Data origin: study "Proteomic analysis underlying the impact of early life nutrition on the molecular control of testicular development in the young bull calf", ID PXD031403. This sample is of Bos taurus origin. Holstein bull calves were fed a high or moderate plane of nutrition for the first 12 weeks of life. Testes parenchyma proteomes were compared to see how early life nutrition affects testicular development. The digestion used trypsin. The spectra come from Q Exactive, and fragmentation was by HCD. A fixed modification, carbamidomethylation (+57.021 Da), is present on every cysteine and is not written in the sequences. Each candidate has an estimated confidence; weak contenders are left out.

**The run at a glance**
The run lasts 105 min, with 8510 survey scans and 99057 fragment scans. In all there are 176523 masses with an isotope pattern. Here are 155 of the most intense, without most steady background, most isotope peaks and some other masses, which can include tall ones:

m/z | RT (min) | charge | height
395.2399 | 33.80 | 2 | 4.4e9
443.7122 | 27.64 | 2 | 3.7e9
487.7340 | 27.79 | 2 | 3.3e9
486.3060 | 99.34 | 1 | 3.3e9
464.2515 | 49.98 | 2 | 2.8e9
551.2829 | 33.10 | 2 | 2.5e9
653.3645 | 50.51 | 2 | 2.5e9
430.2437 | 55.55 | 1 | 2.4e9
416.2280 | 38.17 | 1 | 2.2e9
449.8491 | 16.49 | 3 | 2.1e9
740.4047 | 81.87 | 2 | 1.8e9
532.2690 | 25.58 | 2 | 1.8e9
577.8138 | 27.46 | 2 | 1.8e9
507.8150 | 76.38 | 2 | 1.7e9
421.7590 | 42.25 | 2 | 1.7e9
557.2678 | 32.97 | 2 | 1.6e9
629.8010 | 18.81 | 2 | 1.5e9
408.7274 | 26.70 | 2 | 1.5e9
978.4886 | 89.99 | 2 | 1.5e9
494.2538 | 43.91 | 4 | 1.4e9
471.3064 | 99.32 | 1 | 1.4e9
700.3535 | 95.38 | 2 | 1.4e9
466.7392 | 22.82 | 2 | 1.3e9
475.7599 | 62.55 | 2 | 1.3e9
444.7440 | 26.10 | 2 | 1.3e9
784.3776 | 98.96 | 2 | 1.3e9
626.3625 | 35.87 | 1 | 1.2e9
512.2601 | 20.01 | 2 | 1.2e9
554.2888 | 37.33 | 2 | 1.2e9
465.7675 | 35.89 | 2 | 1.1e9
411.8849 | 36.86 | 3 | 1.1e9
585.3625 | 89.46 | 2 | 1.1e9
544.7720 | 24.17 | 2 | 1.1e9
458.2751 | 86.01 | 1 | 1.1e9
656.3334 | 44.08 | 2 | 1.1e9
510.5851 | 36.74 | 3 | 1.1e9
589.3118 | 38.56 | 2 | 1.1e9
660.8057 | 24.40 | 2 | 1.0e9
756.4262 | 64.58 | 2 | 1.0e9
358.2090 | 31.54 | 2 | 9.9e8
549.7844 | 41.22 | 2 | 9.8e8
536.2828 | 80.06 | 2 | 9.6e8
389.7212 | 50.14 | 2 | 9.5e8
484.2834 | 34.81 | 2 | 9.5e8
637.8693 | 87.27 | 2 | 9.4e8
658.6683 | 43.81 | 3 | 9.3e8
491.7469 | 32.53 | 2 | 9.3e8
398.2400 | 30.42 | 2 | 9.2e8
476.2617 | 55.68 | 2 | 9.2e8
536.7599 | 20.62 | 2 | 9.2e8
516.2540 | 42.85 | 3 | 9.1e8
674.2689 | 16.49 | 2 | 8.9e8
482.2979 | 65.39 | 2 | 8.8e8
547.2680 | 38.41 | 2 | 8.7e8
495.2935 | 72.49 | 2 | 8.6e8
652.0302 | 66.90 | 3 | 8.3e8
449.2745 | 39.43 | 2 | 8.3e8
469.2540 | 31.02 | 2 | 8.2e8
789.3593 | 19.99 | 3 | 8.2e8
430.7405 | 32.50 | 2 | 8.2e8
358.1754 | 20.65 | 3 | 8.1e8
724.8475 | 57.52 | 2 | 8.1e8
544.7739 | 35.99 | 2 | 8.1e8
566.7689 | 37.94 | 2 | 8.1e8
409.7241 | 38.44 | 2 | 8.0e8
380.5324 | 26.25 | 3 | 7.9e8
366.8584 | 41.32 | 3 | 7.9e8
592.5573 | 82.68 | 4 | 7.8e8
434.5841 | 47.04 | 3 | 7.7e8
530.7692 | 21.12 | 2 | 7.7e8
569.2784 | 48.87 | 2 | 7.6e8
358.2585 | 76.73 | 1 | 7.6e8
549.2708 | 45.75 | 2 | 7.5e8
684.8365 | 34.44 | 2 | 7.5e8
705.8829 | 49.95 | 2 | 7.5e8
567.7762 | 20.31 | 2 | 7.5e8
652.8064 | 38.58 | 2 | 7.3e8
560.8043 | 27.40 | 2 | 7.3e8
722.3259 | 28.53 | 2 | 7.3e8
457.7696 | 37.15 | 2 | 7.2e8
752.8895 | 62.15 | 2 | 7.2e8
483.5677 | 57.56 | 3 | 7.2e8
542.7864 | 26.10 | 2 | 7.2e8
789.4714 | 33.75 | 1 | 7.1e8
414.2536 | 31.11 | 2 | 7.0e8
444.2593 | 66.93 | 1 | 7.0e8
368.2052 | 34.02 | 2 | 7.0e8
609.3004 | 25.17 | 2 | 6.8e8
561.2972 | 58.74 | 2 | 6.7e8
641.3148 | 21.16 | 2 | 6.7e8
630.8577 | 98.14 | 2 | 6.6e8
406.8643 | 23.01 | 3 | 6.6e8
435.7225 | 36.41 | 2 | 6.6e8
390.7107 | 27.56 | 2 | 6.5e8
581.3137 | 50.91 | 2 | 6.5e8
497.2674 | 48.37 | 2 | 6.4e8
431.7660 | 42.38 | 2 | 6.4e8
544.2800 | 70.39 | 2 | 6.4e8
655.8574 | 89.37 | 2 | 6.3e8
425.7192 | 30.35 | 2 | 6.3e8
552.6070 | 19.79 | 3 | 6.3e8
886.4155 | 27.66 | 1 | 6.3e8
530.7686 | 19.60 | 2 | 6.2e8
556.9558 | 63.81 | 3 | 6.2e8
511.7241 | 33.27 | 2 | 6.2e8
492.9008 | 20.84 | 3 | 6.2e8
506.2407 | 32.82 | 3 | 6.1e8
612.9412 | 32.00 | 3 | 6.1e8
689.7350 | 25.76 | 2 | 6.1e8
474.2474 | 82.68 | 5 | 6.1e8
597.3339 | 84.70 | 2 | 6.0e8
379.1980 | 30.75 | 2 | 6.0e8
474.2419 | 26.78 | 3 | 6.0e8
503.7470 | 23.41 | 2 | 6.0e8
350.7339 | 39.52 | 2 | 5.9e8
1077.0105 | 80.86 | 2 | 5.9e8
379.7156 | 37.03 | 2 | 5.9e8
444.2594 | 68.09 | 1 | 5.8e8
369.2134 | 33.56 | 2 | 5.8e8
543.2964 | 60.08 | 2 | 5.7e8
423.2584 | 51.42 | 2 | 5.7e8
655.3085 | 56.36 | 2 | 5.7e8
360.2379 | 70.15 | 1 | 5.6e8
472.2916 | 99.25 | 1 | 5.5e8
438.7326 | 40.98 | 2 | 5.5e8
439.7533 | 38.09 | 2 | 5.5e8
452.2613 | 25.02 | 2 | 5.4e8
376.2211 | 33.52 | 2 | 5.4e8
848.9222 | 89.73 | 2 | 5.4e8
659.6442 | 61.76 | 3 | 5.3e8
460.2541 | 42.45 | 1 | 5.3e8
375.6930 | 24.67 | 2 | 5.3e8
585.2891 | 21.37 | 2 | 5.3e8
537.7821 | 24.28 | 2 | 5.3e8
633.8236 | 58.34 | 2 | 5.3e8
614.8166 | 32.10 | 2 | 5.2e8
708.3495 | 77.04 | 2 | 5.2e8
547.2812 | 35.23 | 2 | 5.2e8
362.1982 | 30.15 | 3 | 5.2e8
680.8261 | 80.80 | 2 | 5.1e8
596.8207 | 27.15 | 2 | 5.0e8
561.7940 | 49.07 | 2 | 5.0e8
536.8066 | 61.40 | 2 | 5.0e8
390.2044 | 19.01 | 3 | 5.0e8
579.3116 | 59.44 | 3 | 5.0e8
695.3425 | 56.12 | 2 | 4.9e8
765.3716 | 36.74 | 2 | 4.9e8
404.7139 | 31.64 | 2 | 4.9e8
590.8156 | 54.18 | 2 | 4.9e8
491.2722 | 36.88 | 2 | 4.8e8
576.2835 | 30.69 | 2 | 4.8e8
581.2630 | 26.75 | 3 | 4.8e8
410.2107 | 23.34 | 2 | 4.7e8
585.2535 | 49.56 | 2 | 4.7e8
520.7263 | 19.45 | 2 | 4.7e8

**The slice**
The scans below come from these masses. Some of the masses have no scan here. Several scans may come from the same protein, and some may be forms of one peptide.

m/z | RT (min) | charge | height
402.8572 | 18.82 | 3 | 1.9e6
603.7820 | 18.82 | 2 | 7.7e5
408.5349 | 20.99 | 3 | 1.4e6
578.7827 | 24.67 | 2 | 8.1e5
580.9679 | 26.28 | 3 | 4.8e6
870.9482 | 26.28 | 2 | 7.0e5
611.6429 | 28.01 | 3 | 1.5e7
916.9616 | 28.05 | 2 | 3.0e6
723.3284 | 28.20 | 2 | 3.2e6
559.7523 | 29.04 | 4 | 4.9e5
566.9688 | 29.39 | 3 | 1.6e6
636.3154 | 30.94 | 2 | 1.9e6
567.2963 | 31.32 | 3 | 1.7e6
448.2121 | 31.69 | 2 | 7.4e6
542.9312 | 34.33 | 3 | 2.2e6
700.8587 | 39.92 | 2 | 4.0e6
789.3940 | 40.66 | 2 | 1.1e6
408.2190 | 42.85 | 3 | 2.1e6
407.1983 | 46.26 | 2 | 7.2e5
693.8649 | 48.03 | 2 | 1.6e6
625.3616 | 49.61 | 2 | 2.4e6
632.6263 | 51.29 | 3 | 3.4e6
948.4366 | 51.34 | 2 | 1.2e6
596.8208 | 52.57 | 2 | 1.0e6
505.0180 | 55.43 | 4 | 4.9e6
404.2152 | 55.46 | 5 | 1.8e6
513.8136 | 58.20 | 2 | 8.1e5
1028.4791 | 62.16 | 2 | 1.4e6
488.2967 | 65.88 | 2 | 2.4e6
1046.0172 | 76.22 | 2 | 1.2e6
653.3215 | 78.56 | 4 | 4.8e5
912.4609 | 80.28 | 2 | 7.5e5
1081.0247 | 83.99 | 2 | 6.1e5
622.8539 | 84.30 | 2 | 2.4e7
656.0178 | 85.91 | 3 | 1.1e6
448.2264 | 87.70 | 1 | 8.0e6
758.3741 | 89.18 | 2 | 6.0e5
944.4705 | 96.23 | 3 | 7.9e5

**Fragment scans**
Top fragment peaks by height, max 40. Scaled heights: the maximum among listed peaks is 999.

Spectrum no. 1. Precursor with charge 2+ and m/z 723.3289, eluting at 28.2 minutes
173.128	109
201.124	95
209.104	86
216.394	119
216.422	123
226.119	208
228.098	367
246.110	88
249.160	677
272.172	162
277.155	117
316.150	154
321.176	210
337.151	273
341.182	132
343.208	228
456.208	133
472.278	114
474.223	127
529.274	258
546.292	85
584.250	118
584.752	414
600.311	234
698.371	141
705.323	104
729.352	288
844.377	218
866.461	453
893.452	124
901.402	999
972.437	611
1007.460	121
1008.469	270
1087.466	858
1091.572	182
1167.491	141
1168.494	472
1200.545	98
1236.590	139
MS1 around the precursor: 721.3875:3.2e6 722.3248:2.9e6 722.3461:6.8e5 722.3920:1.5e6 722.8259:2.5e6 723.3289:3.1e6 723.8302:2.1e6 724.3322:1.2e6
Peak identities: int(SL-CO) = 173.128, int(SL) = 201.124, b3-H2O = 228.098, b3 = 246.110, y2 = 272.172, int(SLD) = 316.150, b4-H2O = 341.182, y3 = 343.208, b5-H2O = 456.208, b5 = 474.223, y5 = 529.274, y6 = 600.311, y7 = 729.352, y8 = 844.377, y9 = 901.402, y10 = 972.437, y11 = 1087.466, y12 = 1200.545
Best hit: ASSLDAGDEAGEAPR
Assignment confidence: 0.99
From: Protein phosphatase 4 regulatory subunit 1 (PPP4R1, A0AAA9T691)

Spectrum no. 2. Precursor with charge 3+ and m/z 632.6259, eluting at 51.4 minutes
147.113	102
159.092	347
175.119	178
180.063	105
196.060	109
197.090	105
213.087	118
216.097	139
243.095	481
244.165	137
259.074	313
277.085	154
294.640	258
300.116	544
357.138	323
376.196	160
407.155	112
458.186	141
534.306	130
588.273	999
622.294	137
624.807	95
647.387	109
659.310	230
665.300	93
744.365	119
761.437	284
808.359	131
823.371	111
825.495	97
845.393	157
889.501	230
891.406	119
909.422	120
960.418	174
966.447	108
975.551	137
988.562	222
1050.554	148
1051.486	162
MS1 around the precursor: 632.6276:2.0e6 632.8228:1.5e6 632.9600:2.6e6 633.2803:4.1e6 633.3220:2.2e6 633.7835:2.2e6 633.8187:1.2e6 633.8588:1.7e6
Peak identities: W immonium = 159.092, y1 = 175.119, y5²⁺ = 294.640, int(PDS) = 300.116, y3 = 376.196, y5 = 588.273, y6 = 659.310, b6 = 665.300, b8 = 823.371, y7 = 845.393, y8 = 960.418, b10 = 1051.486
Best hit: EHNGQVTGIDWAPDSNR
Assignment confidence: 0.99
From: Actin-related protein 2/3 complex subunit 1B (ARPC1B, Q58CQ2)
Further peaks fit a co-eluting peptide: EM(ox)VQNLM(ox)VLR/2 at m/z 632.82, with b2 = 277.085, y4 = 534.306, y5 = 647.387, y6 = 761.437, y8 = 988.562

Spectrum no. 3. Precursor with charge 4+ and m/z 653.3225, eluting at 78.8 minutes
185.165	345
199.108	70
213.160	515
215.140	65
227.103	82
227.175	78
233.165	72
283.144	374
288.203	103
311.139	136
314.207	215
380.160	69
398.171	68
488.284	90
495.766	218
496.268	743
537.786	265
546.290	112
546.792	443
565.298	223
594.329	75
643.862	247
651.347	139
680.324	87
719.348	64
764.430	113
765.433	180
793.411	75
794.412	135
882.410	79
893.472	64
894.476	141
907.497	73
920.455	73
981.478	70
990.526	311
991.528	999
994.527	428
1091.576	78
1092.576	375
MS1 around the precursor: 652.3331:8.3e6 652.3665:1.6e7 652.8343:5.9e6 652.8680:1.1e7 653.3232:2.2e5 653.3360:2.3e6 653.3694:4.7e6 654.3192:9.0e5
Peak identities: nothing assigned
Best hit: not identified
Several fragments fit a peptide of similar m/z: VLTPELYAELR/2 at m/z 652.37, with b2 = 213.160, y2 = 288.203, b3 = 314.207, y4 = 488.284, y5 = 651.347, y6 = 764.430, y7 = 893.472, y8 = 990.526, y9 = 1091.576

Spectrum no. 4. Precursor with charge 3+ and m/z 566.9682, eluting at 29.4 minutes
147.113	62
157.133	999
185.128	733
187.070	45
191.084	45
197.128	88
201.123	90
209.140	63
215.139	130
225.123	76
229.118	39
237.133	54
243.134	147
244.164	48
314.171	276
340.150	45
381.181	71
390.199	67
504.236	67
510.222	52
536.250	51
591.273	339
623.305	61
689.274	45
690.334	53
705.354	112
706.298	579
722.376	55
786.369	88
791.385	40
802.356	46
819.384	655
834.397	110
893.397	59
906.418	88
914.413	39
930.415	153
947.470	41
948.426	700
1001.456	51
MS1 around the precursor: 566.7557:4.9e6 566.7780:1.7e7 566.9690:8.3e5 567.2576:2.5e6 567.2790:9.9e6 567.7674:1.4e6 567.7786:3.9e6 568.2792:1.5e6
Peak identities: y1 = 147.113, a2 = 209.140, b2 = 237.133, y2 = 244.164
Best hit: HVVPAQVHVNGDTTPK
Assignment confidence: 0.45
From: Tensin 3 (TNS3, A0A3Q1MGZ2), if the peptide is right
Further peaks fit a co-eluting peptide: ALELDSNNEK/2 at m/z 566.78, with b2 = 185.128, b3 = 314.171, y3 = 390.199, y5 = 591.273, y6 = 706.298, y7 = 819.384, y8 = 948.426

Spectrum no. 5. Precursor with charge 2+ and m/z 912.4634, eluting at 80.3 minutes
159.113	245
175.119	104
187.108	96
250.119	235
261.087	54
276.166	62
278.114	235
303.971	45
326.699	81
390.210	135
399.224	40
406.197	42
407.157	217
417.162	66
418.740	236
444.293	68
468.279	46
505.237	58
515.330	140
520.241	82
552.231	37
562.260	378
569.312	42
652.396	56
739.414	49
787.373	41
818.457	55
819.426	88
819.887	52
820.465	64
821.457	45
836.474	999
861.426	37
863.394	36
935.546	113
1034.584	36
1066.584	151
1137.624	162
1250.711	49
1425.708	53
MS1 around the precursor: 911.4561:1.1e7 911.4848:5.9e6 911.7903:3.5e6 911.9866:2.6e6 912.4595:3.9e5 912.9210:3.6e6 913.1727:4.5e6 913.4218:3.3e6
Peak identities: y2-NH3 = 187.108, b4 = 399.224, y4 = 406.197, y7 = 787.373, y13 = 1425.708
Best hit: TPLSPEELGLPFHSDGK
Assignment confidence: 0.60
From: LanC-like protein 2 (LANCL2, A0AAF6DMH4), if the peptide is right

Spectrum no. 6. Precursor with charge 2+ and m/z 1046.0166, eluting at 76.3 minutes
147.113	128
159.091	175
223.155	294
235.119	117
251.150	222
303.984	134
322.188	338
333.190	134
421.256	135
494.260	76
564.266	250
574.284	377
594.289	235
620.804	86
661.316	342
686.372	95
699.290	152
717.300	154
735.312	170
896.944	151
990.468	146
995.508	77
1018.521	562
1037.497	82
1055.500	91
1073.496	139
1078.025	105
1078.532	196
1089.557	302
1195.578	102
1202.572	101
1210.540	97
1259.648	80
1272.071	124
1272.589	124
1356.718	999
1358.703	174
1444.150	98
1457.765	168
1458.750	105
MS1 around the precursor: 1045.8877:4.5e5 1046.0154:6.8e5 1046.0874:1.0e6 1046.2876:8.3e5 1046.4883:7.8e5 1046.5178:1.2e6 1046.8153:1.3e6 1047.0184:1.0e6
Peak identities: y1 = 147.113, y5 = 574.284, y6 = 661.316, b7-H2O = 717.300, b7 = 735.312, y9 = 1018.521, p-NH3²⁺ = 1037.497, b11-H2O = 1055.500, y10 = 1089.557, y13 = 1356.718, y14 = 1457.765
Best hit: TTSSEQTPGLAPFLSPDNTK
Assignment confidence: 0.90
From: Tensin 3 (TNS3, A0A3Q1MGZ2)

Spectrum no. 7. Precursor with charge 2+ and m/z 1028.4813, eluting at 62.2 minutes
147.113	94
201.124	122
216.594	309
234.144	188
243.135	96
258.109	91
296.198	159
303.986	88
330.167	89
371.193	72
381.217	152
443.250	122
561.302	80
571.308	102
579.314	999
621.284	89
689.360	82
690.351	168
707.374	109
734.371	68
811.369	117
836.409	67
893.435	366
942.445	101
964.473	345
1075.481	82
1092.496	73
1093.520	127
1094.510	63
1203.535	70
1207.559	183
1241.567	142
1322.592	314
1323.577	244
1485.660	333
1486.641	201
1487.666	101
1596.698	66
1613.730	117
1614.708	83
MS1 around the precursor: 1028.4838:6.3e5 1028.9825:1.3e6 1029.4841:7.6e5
Peak identities: y1 = 147.113, b2 = 201.124, y2 = 234.144, int(LE) = 243.135, int(EQ) = 258.109, b3-H2O = 296.198, int(SLE) = 330.167, int(LEQ) = 371.193, y3 = 381.217, b4 = 443.250, y5-H2O = 561.302, b5 = 571.308, y5 = 579.314, y6-H2O = 689.360, y6-NH3 = 690.351, y6 = 707.374, b6 = 734.371, y7 = 836.409, y8 = 893.435, y9 = 964.473, b9 = 1092.496, y10 = 1093.520, y11 = 1207.559, y12 = 1322.592, y13 = 1485.660, y14-NH3 = 1596.698
Best hit: LSLEQYDNEAGEQPTFSK
Assignment confidence: 0.99
From: Tensin 3 (TNS3, A0A3Q1MGZ2)

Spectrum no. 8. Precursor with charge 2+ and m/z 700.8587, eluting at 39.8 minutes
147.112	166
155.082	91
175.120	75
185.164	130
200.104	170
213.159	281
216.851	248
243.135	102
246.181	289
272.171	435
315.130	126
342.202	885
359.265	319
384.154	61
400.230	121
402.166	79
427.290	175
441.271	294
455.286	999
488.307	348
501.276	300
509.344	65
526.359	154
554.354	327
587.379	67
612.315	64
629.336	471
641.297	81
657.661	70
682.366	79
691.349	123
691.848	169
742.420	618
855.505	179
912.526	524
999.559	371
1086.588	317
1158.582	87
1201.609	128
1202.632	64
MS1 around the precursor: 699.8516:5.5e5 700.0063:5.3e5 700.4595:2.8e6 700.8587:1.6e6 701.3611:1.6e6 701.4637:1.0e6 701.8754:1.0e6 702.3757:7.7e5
Peak identities: y1 = 175.120, b3 = 200.104, y2 = 272.171, b4 = 315.130, b5-H2O = 384.154, y3 = 400.230, b5 = 402.166, y4 = 501.276, y5-NH3 = 612.315, y5 = 629.336, p-H2O²⁺ = 691.848, y6 = 742.420, y7 = 855.505, y8 = 912.526, y9 = 999.559, y10 = 1086.588, y11 = 1201.609
Best hit: GAADSSGLLQTQPR
Assignment confidence: 0.99
From: Tensin 3 (TNS3, A0A3Q1MGZ2)

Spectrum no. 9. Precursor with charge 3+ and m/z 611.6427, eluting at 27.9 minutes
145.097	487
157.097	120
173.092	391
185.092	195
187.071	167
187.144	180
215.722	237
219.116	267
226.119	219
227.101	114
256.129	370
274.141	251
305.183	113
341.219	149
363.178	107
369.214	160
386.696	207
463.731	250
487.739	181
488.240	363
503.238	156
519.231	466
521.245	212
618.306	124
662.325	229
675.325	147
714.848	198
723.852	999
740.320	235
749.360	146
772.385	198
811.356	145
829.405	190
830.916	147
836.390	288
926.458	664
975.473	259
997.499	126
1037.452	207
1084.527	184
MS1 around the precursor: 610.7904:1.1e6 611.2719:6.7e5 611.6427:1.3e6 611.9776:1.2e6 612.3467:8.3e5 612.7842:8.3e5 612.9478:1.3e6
Peak identities: a2 = 145.097, b2 = 173.092, int(DA) = 187.071, int(PQ) = 226.119, b3-H2O = 256.129, b3 = 274.141, y3 = 305.183, int(PQH) = 363.178, b4-H2O = 369.214, y8²⁺ = 386.696, y10²⁺ = 463.731, int(PQHSA) = 521.245, y6 = 618.306, y7 = 675.325, y15-H2O²⁺ = 714.848, y15²⁺ = 723.852, y8 = 772.385, y9 = 829.405, y17²⁺ = 830.916, y10 = 926.458, y11 = 997.499, y12 = 1084.527
Best hit: TATIPQHSAPGPGPTDASK
Assignment confidence: 0.99
From: Filamin A (FLNA, F1N169)

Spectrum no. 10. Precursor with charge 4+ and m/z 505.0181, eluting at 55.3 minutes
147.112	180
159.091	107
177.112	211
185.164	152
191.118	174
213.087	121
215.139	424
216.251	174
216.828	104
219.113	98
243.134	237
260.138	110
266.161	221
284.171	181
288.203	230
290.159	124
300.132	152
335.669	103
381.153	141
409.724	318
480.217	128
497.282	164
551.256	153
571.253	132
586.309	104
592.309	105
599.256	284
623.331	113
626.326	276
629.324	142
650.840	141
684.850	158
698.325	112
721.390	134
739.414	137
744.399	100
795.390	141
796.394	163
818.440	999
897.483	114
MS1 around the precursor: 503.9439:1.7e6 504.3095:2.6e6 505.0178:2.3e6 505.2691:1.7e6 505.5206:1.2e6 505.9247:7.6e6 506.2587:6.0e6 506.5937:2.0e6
Peak identities: y1 = 147.112, W immonium = 159.091, a2 = 215.139, b2 = 243.134, y2-H2O = 266.161, y2 = 284.171, int(ENVH) = 480.217, y4 = 497.282, y15³⁺ = 592.309, y5 = 626.326, y6-H2O = 721.390, y6 = 739.414, y13²⁺ = 744.399, y8 = 897.483
Best hit: IETWHKPDLGTLENVHK
Assignment confidence: 0.99
From: Phosphatidylinositol transfer protein alpha isoform (PITPNA, Q2HJ54)

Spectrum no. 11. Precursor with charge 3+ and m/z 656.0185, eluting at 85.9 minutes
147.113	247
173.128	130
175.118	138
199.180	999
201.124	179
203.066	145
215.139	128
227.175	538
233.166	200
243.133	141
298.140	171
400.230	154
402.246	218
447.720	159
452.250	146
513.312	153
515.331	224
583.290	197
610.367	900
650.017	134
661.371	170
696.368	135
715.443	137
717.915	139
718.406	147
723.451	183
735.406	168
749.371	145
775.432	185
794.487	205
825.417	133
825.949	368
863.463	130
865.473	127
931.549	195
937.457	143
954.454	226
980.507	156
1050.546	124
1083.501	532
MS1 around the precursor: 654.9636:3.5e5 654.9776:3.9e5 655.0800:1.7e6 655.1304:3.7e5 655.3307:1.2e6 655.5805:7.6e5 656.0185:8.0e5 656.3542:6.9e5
Peak identities: y1 = 175.118, b2 = 203.066, b3-H2O = 298.140, y3 = 400.230, y4 = 513.312, y5 = 610.367, p-H2O³⁺ = 650.017, y11²⁺ = 661.371, y12²⁺ = 717.915, y6 = 723.451, y13²⁺ = 775.432, y7 = 794.487, y14²⁺ = 825.949, y8 = 931.549
Best hit: DSLTDLYVQHAIPLPQR
Assignment confidence: 0.99
From: Ashwin (A2VDP0)
Further peaks fit a co-eluting peptide: LLEEEIMAFSK/2 at m/z 655.34, with y1 = 147.113, b2 = 227.175, y4 = 452.250, y5 = 583.290, y7 = 825.417, y8 = 954.454, y9 = 1083.501

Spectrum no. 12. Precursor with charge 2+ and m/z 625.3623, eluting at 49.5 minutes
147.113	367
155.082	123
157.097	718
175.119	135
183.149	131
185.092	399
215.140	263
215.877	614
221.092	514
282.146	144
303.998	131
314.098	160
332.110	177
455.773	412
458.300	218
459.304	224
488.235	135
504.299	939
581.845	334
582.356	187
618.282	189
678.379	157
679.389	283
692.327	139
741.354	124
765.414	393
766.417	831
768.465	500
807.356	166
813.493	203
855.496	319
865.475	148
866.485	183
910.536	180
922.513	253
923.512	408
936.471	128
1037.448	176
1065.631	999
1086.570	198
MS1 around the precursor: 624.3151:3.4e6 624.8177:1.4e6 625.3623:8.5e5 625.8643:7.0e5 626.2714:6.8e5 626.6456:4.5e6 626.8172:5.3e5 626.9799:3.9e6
Peak identities: y1 = 147.113, a2 = 157.097, b2 = 185.092, b3 = 282.146, y12²⁺ = 581.845, b7 = 678.379, y8 = 768.465, y9 = 855.496, y11 = 1065.631
Best hit: SPPLSPVGATPVK
Assignment confidence: 0.99
From: Ashwin (A2VDP0)

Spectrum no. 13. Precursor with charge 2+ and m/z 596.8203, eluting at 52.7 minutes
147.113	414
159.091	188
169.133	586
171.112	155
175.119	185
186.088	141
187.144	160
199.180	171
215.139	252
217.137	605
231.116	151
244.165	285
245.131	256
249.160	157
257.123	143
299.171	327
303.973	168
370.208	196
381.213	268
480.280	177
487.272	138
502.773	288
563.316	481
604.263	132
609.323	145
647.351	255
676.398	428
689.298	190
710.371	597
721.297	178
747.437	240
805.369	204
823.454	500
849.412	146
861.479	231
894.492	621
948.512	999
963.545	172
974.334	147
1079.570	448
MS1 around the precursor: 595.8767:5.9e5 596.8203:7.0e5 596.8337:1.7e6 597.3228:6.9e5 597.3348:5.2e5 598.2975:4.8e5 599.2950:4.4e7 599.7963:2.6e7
Peak identities: y1 = 175.119, a2 = 217.137, b2 = 245.131, y5 = 563.316, y6 = 676.398, y7 = 747.437, y8 = 861.479, y9 = 948.512
Best hit: LMSNALSTVTR
Assignment confidence: 0.99
From: Mitochondrial carrier homolog 1 (MTCH1, A7YY65)
Further peaks fit a co-eluting peptide: LGQALTEVYAK/2 at m/z 596.83, with y1 = 147.113, b2 = 171.112, b3 = 299.171, b4 = 370.208, y3 = 381.213, y4 = 480.280, y5 = 609.323, y6 = 710.371, y7 = 823.454, y8 = 894.492, y10 = 1079.570

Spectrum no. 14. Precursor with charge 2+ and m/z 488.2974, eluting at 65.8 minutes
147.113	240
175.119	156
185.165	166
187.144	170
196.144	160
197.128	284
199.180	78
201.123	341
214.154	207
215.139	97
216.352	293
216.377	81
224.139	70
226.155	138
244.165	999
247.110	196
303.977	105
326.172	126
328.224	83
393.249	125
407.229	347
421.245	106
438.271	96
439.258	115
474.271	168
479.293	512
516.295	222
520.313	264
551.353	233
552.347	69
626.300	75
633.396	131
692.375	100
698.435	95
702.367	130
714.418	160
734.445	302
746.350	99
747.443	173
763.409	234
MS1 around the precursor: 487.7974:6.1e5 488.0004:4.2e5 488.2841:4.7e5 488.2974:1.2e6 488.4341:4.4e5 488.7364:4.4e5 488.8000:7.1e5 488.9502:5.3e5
Peak identities: y1 = 147.113, int(LT-CO) = 187.144, int(LT-H2O) = 197.128, a2 = 214.154, int(LT) = 215.139, b2-H2O = 224.139, y2-H2O = 226.155, y2 = 244.165, b3-NH3 = 326.172, int(LTL) = 328.224, y3 = 407.229, b4-H2O = 438.271, b4-NH3 = 439.258, p-H2O²⁺ = 479.293, y4 = 520.313, b5-H2O = 551.353, y5 = 633.396, b6-H2O = 714.418, y6 = 734.445
Best hit: QLTLLYPK
Assignment confidence: 0.99
From: Serine--tRNA ligase, mitochondrial (SARS2, Q9N0F3)

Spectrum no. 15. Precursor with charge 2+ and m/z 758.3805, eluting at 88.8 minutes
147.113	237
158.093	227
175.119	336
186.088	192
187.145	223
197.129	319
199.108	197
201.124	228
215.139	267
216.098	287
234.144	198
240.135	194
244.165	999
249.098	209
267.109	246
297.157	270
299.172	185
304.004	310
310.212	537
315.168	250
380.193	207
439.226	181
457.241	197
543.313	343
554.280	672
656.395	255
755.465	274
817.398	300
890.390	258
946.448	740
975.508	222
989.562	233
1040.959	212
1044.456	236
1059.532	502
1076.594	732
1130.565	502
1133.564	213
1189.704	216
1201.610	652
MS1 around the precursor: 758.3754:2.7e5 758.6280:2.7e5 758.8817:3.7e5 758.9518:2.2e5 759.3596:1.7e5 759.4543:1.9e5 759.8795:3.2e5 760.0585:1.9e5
Peak identities: y1-NH3 = 158.093, y1 = 175.119, b2 = 216.098, b3-H2O = 297.157, b3 = 315.168, b5-H2O = 439.226, b5 = 457.241, y7 = 817.398, y8 = 946.448, y9 = 1059.532, y10 = 1130.565, y11 = 1201.610
Best hit: NTVAAIEEALDVDR
Assignment confidence: 0.90
From: ArfGAP with SH3 domain, ankyrin repeat and PH domain 2 (ASAP2, F1MKZ2)

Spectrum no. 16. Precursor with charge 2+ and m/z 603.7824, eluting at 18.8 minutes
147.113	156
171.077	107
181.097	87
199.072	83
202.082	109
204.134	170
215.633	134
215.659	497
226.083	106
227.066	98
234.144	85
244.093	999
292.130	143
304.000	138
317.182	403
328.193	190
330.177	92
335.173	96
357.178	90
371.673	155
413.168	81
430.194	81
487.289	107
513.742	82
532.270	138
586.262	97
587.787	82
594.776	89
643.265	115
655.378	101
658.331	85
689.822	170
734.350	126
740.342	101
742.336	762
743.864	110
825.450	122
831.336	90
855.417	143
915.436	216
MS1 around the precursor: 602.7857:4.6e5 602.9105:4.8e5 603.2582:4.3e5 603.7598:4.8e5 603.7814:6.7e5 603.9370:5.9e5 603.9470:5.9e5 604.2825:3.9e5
Peak identities: y1 = 147.113, y2 = 204.134, b2 = 292.130, y3 = 335.173, y9-NH3²⁺ = 513.742, p-H2O²⁺ = 594.776, y6 = 658.331, y8 = 915.436
Best hit: YQEQHSVMGK
Assignment confidence: 0.99
From: Peroxisomal biogenesis factor 19 (PEX19, Q3SZD1)

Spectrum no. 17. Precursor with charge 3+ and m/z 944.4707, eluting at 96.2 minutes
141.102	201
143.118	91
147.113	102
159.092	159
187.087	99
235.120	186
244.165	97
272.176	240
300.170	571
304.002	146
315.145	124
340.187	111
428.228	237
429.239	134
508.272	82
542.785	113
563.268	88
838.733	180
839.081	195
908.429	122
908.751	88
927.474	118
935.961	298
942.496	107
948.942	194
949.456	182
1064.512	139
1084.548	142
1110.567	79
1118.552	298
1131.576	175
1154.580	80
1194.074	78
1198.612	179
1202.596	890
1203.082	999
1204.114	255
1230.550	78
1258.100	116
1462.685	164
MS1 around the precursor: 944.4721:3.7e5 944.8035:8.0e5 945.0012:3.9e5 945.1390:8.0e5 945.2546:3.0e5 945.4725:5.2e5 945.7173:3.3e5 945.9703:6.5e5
Peak identities: y1 = 147.113, W immonium = 159.092, int(HP) = 235.120, a2 = 272.176, b2 = 300.170, int(WQ) = 315.145, int(PLE) = 340.187, b3 = 428.228, y5 = 563.268, y18²⁺ = 948.942, y21²⁺ = 1118.552, b22-H2O²⁺ = 1154.580, y23-NH3²⁺ = 1194.074, y23²⁺ = 1202.596, y24-NH3²⁺ = 1258.100, y14 = 1462.685
Best hit: LWQPAPLEPLSHPDAGLESMVGEETK
Assignment confidence: 0.90
From: Sorting nexin-4 (SNX4, A1A4L0)

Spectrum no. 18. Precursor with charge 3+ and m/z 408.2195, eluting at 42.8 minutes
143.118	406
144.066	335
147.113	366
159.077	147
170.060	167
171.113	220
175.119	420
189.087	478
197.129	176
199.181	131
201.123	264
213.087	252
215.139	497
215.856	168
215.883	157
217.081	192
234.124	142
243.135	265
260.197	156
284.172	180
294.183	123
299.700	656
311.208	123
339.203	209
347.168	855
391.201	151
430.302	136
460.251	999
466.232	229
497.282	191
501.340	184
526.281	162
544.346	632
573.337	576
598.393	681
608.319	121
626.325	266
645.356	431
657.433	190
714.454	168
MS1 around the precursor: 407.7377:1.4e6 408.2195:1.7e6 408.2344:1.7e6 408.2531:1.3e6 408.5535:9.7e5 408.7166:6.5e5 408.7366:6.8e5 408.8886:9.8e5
Compared with scan 10, the neutral mass is about 794.41 Da lighter. The peaks in common include that scan's y1, y2, y4 and y5.
Peak identities: y1 = 147.113, b2 = 213.087, y2 = 284.172, b5-H2O = 466.232, y4 = 497.282, y5-H2O = 608.319, y5 = 626.325
Best hit: PDLGTLENVHK
Assignment confidence: 0.85
From: Phosphatidylinositol transfer protein alpha isoform (PITPNA, Q2HJ54)

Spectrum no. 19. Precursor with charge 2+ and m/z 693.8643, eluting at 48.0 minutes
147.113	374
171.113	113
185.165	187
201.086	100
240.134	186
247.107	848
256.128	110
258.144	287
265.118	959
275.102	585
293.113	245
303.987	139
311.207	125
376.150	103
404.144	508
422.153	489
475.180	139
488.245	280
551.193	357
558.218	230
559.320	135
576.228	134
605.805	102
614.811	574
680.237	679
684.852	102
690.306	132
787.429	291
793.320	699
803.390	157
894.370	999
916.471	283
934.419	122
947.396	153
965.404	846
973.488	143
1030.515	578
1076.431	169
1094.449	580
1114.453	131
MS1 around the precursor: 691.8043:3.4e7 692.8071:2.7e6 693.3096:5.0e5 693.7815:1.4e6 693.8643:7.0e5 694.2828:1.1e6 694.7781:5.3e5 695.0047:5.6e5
Peak identities: y1 = 147.113, b2 = 171.113, b3-H2O = 240.134, b3 = 258.144, y5 = 559.320, y7 = 787.429, y8 = 916.471, y9 = 1030.515
Best hit: LGSVNEDLNGQLK
Assignment confidence: 0.99
From: Structural maintenance of chromosomes flexible hinge domain-containing protein 1 (SMCHD1, A0AAA9RTW0)

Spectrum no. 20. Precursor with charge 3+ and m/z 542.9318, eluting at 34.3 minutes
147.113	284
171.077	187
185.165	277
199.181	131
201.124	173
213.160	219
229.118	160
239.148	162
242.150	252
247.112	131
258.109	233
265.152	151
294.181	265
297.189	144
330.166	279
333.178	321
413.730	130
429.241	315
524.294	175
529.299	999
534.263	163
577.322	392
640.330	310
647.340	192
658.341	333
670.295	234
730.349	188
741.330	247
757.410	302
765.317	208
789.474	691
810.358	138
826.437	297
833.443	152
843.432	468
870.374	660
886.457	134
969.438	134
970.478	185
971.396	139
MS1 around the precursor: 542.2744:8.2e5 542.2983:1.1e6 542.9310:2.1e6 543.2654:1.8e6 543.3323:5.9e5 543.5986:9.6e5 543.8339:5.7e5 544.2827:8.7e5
Peak identities: y1 = 147.113, y5²⁺ = 265.152, y3 = 333.178, y5 = 529.299, y6-H2O = 640.330, y6 = 658.341, b7 = 670.295, b8 = 741.330, y7 = 757.410, b9 = 870.374, y8 = 886.457, b10 = 969.438
Best hit: GSGHPAYAEVEPVGEK
Assignment confidence: 0.90
From: Plexin domain containing 2 (PLXDC2, A0JN47)

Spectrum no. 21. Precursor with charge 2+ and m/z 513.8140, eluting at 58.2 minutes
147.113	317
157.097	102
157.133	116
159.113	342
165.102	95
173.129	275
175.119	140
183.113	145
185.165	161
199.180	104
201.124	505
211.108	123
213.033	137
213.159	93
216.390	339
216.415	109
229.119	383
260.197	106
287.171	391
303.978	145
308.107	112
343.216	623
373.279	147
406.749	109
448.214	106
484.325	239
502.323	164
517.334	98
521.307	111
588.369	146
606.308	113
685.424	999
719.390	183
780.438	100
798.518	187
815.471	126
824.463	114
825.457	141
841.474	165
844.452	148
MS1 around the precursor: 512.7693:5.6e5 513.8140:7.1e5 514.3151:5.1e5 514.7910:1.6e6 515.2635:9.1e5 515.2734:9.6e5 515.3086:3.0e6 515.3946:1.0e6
Peak identities: y1 = 147.113, int(GV) = 157.097, int(VL-CO) = 185.165, a2 = 201.124, b2-H2O = 211.108, int(VL) = 213.159, b2 = 229.119, y2 = 260.197, y7²⁺ = 343.216, y5 = 517.334, y6 = 588.369, y7 = 685.424
Best hit: EVLPAGVTIK
Assignment confidence: 0.99
From: Nuclear factor of activated T-cells, cytoplasmic 1 (NFATC2, A0A3Q1LMQ6)

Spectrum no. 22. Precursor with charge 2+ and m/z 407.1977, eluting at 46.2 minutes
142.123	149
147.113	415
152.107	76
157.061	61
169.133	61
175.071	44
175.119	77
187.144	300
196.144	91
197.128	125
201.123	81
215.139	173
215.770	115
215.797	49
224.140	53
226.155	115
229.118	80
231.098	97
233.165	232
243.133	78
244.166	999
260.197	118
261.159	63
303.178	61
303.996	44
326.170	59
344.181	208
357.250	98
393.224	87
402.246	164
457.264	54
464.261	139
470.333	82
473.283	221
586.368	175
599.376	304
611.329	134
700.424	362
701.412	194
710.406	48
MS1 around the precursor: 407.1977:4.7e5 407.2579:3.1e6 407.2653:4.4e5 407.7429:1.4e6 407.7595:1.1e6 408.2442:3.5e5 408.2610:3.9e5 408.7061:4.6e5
Peak identities: a2 = 175.071, y1 = 175.119, y3 = 393.224, y4 = 464.261, y5 = 611.329
Best hit: SDFAAFR
Assignment confidence: 0.90
From: Structural maintenance of chromosomes flexible hinge domain-containing protein 1 (SMCHD1, A0AAA9RTW0)
Further peaks fit a co-eluting peptide: LTEIIPK/2 at m/z 407.26, with y1 = 147.113, b2 = 215.139, y2 = 244.166, b3 = 344.181, y3 = 357.250, b4 = 457.264, y4 = 470.333, y5 = 599.376, y6 = 700.424

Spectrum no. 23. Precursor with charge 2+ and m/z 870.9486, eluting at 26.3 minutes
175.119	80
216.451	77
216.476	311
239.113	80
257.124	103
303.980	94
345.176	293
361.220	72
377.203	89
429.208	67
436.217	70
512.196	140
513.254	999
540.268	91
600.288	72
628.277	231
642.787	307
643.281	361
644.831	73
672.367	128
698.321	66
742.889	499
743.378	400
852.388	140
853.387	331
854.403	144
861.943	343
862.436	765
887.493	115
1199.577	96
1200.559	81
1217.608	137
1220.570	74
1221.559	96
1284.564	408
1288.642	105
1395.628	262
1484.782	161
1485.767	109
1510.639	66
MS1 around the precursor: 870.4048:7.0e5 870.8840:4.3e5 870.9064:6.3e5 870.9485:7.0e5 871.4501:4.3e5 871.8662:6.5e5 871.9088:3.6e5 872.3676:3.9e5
Peak identities: y1 = 175.119, b2-H2O = 239.113, b2 = 257.124, y3 = 361.220, b4-NH3 = 436.217, y13²⁺ = 644.831, y6 = 672.367, y15²⁺ = 742.889, b9 = 854.403, p-H2O²⁺ = 861.943, p-NH3²⁺ = 862.436, y8 = 887.493, y12 = 1217.608, y13 = 1288.642, y15 = 1484.782
Best hit: QQPVAGSADSKPVDVSR
Assignment confidence: 0.90
From: Aminoacyl tRNA synthetase complex interacting multifunctional protein 1 (AIMP1, Q3ZBX5)
Further peaks fit a co-eluting peptide: KTDPAEEDTNVYTEK/2 at m/z 870.40, with b3 = 345.176, y3 = 377.203, y4 = 540.268, y12 = 1395.628

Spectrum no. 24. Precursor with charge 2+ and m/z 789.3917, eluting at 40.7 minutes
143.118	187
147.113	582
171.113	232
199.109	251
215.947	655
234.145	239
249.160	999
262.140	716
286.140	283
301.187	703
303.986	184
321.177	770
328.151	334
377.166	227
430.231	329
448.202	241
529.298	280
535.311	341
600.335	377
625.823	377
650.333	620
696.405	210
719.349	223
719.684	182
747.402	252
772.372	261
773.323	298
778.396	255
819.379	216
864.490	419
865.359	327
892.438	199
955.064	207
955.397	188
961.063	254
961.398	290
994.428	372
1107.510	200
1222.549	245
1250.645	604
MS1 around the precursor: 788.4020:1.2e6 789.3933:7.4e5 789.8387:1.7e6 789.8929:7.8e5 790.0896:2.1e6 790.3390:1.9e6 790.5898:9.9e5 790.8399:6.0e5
Peak identities: y1 = 147.113, a2 = 171.113, b2 = 199.109, b3 = 328.151, y12²⁺ = 625.823, y6 = 696.405, y8 = 864.490, b11 = 1107.510, y12 = 1250.645
Best hit: TPEPDSSPAPQNPLK
Assignment confidence: 0.90
From: Vacuolar ATPase assembly protein VMA22 (VMA22, Q3SZB5)

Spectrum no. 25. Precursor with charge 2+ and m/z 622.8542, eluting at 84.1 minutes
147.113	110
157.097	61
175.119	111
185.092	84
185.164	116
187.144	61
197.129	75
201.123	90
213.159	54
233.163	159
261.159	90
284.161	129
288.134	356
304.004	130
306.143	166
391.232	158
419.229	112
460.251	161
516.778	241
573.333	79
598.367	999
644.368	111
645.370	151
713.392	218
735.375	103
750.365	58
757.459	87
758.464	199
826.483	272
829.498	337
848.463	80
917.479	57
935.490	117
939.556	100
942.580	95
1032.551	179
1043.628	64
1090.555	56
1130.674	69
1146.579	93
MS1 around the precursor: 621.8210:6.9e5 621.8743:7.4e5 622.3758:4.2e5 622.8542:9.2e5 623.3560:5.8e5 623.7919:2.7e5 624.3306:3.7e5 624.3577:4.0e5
Peak identities: y1 = 175.119, a2 = 185.164, b2 = 213.159, y9²⁺ = 516.778, y6 = 735.375, y7 = 848.463, y8-H2O = 917.479, y8 = 935.490, y9 = 1032.551
Best hit: VIPSIFDAVQR
Assignment confidence: 0.99
From: Indoleamine 2,3-dioxygenase 1 (IDO1, F1N7C5)
Further peaks fit a co-eluting peptide: LSTIALALGVER/2 at m/z 621.87, with b2 = 201.123, y4 = 460.251, y5 = 573.333, y6 = 644.368, y7 = 757.459

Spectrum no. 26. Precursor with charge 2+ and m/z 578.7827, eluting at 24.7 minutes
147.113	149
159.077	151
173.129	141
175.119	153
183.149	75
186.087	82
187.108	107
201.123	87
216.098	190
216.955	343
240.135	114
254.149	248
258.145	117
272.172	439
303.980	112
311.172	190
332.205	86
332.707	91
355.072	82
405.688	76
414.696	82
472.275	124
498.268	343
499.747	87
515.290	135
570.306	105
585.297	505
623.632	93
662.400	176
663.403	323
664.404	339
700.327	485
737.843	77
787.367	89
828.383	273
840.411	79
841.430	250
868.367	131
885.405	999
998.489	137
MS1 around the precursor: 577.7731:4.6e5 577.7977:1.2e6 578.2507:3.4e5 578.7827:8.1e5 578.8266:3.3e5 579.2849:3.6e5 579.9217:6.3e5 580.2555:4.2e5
Peak identities: b2 = 159.077, int(SL-CO) = 173.129, y1 = 175.119, int(GQ) = 186.087, int(SL) = 201.123, int(SLG-H2O) = 240.135, b3-H2O = 254.149, int(SLG) = 258.145, y2 = 272.172, b4-H2O = 311.172, y7-H2O²⁺ = 405.688, y7²⁺ = 414.696, y4 = 498.268, y9²⁺ = 499.747, y5 = 585.297, y6 = 700.327, y7 = 828.383, b9-NH3 = 868.367, b9 = 885.405, y9 = 998.489
Best hit: ASLGQDSPEPR
Assignment confidence: 0.99
From: Plexin domain containing 2 (PLXDC2, A0JN47)

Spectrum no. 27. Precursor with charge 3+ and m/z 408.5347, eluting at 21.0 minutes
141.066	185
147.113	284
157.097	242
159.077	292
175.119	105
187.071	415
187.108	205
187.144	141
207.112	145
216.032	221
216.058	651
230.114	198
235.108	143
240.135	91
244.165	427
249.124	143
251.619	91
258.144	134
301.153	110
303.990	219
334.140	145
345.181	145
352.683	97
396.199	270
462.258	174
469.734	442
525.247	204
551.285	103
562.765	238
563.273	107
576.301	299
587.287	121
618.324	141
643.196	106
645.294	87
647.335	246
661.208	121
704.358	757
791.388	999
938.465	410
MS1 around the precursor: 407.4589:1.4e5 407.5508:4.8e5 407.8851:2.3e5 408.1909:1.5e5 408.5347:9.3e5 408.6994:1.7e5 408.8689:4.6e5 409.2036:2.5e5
Peak identities: nothing assigned
Best hit: unidentified

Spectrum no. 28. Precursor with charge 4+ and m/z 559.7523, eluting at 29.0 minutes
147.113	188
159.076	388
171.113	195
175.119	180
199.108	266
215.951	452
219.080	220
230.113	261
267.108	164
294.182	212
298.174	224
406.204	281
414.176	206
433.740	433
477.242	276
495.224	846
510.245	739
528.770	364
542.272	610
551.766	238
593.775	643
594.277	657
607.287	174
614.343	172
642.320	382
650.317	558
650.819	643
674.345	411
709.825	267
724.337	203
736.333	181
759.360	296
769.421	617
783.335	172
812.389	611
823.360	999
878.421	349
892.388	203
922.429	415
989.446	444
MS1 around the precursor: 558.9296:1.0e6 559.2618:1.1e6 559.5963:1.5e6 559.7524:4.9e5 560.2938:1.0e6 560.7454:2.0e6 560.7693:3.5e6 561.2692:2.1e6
Peak identities: a2 = 159.076, y1 = 175.119, y4 = 406.204, y5 = 477.242, b11²⁺ = 593.775, b11²⁺ 13C = 594.277
Best hit: GEDTEIHPHGLGGSGDAEASSGR
Assignment confidence: 0.60
From: Interleukin-15 receptor subunit alpha (IL15RA, A0AAA9T5E2), if the peptide is right

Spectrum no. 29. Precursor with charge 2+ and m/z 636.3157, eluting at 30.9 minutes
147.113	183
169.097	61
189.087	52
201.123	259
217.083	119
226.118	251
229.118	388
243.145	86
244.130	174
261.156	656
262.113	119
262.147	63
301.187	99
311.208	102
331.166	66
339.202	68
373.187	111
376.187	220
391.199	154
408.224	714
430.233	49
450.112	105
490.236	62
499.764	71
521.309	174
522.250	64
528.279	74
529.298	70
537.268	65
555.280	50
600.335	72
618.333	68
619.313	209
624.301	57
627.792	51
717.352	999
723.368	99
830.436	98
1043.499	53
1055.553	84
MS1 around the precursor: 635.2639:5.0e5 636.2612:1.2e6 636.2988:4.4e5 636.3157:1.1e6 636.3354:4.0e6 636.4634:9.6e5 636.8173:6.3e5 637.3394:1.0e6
Peak identities: a2 = 189.087, b2 = 217.083, int(GPA) = 226.118, int(LPQ) = 339.202, int(SER) = 373.187, y9²⁺ = 499.764, y10²⁺ = 528.279, b6-H2O = 537.268, b6 = 555.280, y6 = 717.352, y7 = 830.436, y10 = 1055.553
Best hit: SEGPALPQSERT
Assignment confidence: 0.90
From: Interleukin-15 receptor subunit alpha (IL15RA, A0AAA9T5E2)

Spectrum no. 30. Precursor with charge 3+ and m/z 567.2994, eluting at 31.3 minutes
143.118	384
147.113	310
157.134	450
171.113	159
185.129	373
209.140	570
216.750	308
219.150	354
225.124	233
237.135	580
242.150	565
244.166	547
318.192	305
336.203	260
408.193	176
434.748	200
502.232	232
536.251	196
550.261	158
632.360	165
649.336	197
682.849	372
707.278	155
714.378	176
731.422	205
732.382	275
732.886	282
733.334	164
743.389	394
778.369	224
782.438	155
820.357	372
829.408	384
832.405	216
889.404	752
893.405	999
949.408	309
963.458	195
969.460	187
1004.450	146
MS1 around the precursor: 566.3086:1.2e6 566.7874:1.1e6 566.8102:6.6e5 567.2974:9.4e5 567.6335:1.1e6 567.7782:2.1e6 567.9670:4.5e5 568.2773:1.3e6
Peak identities: y1 = 147.113, a2 = 209.140, b2 = 237.135, y2 = 244.166, b3-H2O = 318.192, b3 = 336.203, y8-NH3²⁺ = 408.193, b8²⁺ = 434.748, b6 = 632.360, y13²⁺ = 682.849, b7 = 731.422, y14²⁺ = 732.382, y14²⁺ 13C = 732.886, y7 = 733.334, y8 = 832.405, y9 = 969.460
Best hit: HVVPAQVHVN(deam)GDTTPK
Assignment confidence: 0.90
From: Tensin 3 (TNS3, A0A3Q1MGZ2)

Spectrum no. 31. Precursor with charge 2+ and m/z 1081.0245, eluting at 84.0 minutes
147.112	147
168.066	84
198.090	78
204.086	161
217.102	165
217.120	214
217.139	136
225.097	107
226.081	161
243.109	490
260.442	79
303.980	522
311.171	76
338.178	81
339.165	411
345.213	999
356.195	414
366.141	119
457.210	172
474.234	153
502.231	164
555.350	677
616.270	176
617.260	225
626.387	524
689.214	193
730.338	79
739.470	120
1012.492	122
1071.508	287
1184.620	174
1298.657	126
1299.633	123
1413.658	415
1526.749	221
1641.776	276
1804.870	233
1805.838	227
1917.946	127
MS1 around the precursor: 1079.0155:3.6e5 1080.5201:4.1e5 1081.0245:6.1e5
Peak identities: y1 = 147.112, b2-H2O = 225.097, b2-NH3 = 226.081, b2 = 243.109, b3-H2O = 338.178, b3-NH3 = 339.165, y3 = 345.213, b3 = 356.195, b4-NH3 = 502.231, y5 = 555.350, b5-H2O = 616.270, b5-NH3 = 617.260, y6 = 626.387, b6-NH3 = 730.338, y7 = 739.470, p-H2O²⁺ = 1071.508, y12 = 1298.657, y13 = 1413.658, y14 = 1526.749, y15 = 1641.776, y16 = 1804.870, y17 = 1917.946
Best hit: QNLYDLDDDDDVIAPIPTK picked at isotope +1
Assignment confidence: 0.99
From: Polymerase delta-interacting protein 3 (POLDIP3, A7YW33)

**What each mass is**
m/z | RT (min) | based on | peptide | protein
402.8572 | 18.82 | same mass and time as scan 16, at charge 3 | YQEQHSVMGK | PEX19
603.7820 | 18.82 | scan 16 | YQEQHSVMGK | PEX19
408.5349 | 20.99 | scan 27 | unknown | -
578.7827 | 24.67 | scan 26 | ASLGQDSPEPR | PLXDC2
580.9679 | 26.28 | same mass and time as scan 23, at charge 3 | QQPVAGSADSKPVDVSR | AIMP1
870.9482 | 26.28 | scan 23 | QQPVAGSADSKPVDVSR | AIMP1
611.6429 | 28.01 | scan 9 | TATIPQHSAPGPGPTDASK | FLNA
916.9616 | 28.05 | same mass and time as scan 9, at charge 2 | TATIPQHSAPGPGPTDASK | FLNA
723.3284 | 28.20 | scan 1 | ASSLDAGDEAGEAPR | PPP4R1
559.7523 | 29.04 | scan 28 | GEDTEIHPHGLGGSGDAEASSGR (uncertain) | IL15RA, if the peptide is right
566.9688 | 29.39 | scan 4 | HVVPAQVHVNGDTTPK (only a guess) | TNS3, if the peptide is right
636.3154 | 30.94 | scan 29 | SEGPALPQSERT | IL15RA
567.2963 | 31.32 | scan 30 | HVVPAQVHVN(deam)GDTTPK | TNS3
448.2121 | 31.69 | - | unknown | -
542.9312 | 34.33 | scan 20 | GSGHPAYAEVEPVGEK | PLXDC2
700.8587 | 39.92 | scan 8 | GAADSSGLLQTQPR | TNS3
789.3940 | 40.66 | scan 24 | TPEPDSSPAPQNPLK | VMA22
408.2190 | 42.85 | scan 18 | PDLGTLENVHK | PITPNA
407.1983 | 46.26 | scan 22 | SDFAAFR | SMCHD1
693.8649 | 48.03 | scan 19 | LGSVNEDLNGQLK | SMCHD1
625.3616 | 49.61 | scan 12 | SPPLSPVGATPVK | Ashwin (A2VDP0)
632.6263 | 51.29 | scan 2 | EHNGQVTGIDWAPDSNR | ARPC1B
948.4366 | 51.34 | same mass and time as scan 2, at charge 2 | EHNGQVTGIDWAPDSNR | ARPC1B
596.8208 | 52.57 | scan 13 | LMSNALSTVTR | MTCH1
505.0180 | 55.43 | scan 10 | IETWHKPDLGTLENVHK | PITPNA
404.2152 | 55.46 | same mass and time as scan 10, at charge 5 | IETWHKPDLGTLENVHK | PITPNA
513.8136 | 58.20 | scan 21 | EVLPAGVTIK | NFATC2
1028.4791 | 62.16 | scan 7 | LSLEQYDNEAGEQPTFSK | TNS3
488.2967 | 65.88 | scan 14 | QLTLLYPK | SARS2
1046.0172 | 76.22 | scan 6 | TTSSEQTPGLAPFLSPDNTK | TNS3
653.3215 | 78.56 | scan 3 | unknown | -
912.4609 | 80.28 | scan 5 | TPLSPEELGLPFHSDGK (uncertain) | LANCL2, if the peptide is right
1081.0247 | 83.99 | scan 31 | QNLYDLDDDDDVIAPIPTK picked at isotope +1 | POLDIP3
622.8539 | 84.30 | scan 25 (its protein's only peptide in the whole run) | VIPSIFDAVQR | IDO1 (rests on one peptide)
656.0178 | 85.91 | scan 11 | DSLTDLYVQHAIPLPQR | Ashwin (A2VDP0)
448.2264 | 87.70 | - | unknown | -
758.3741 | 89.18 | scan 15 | NTVAAIEEALDVDR | ASAP2
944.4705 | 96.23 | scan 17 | LWQPAPLEPLSHPDAGLESMVGEETK | SNX4

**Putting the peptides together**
- Scans 6, 7, 8 and 30: 4 peptides of Tensin 3 (TNS3, A0A3Q1MGZ2). These scans cover residues 687-702, 846-859, 1004-1021 and 1027-1046 of its 1668 residues. Scan 4 may belong here too.
- Scans 10 and 18: 2 peptides of Phosphatidylinositol transfer protein alpha isoform (PITPNA, Q2HJ54). These scans cover residues 111-127 of its 270 residues.
- Scans 11 and 12: 2 peptides of Ashwin (A2VDP0). These scans cover residues 47-63 and 189-201 of its 232 residues.
- Scans 19 and 22: 2 peptides of Structural maintenance of chromosomes flexible hinge domain-containing protein 1 (SMCHD1, A0AAA9RTW0). These scans cover residues 48-54 and 1915-1927 of its 2007 residues.
- Scans 20 and 26: 2 peptides of Plexin domain containing 2 (PLXDC2, A0JN47). These scans cover residues 80-90 and 507-522 of its 531 residues.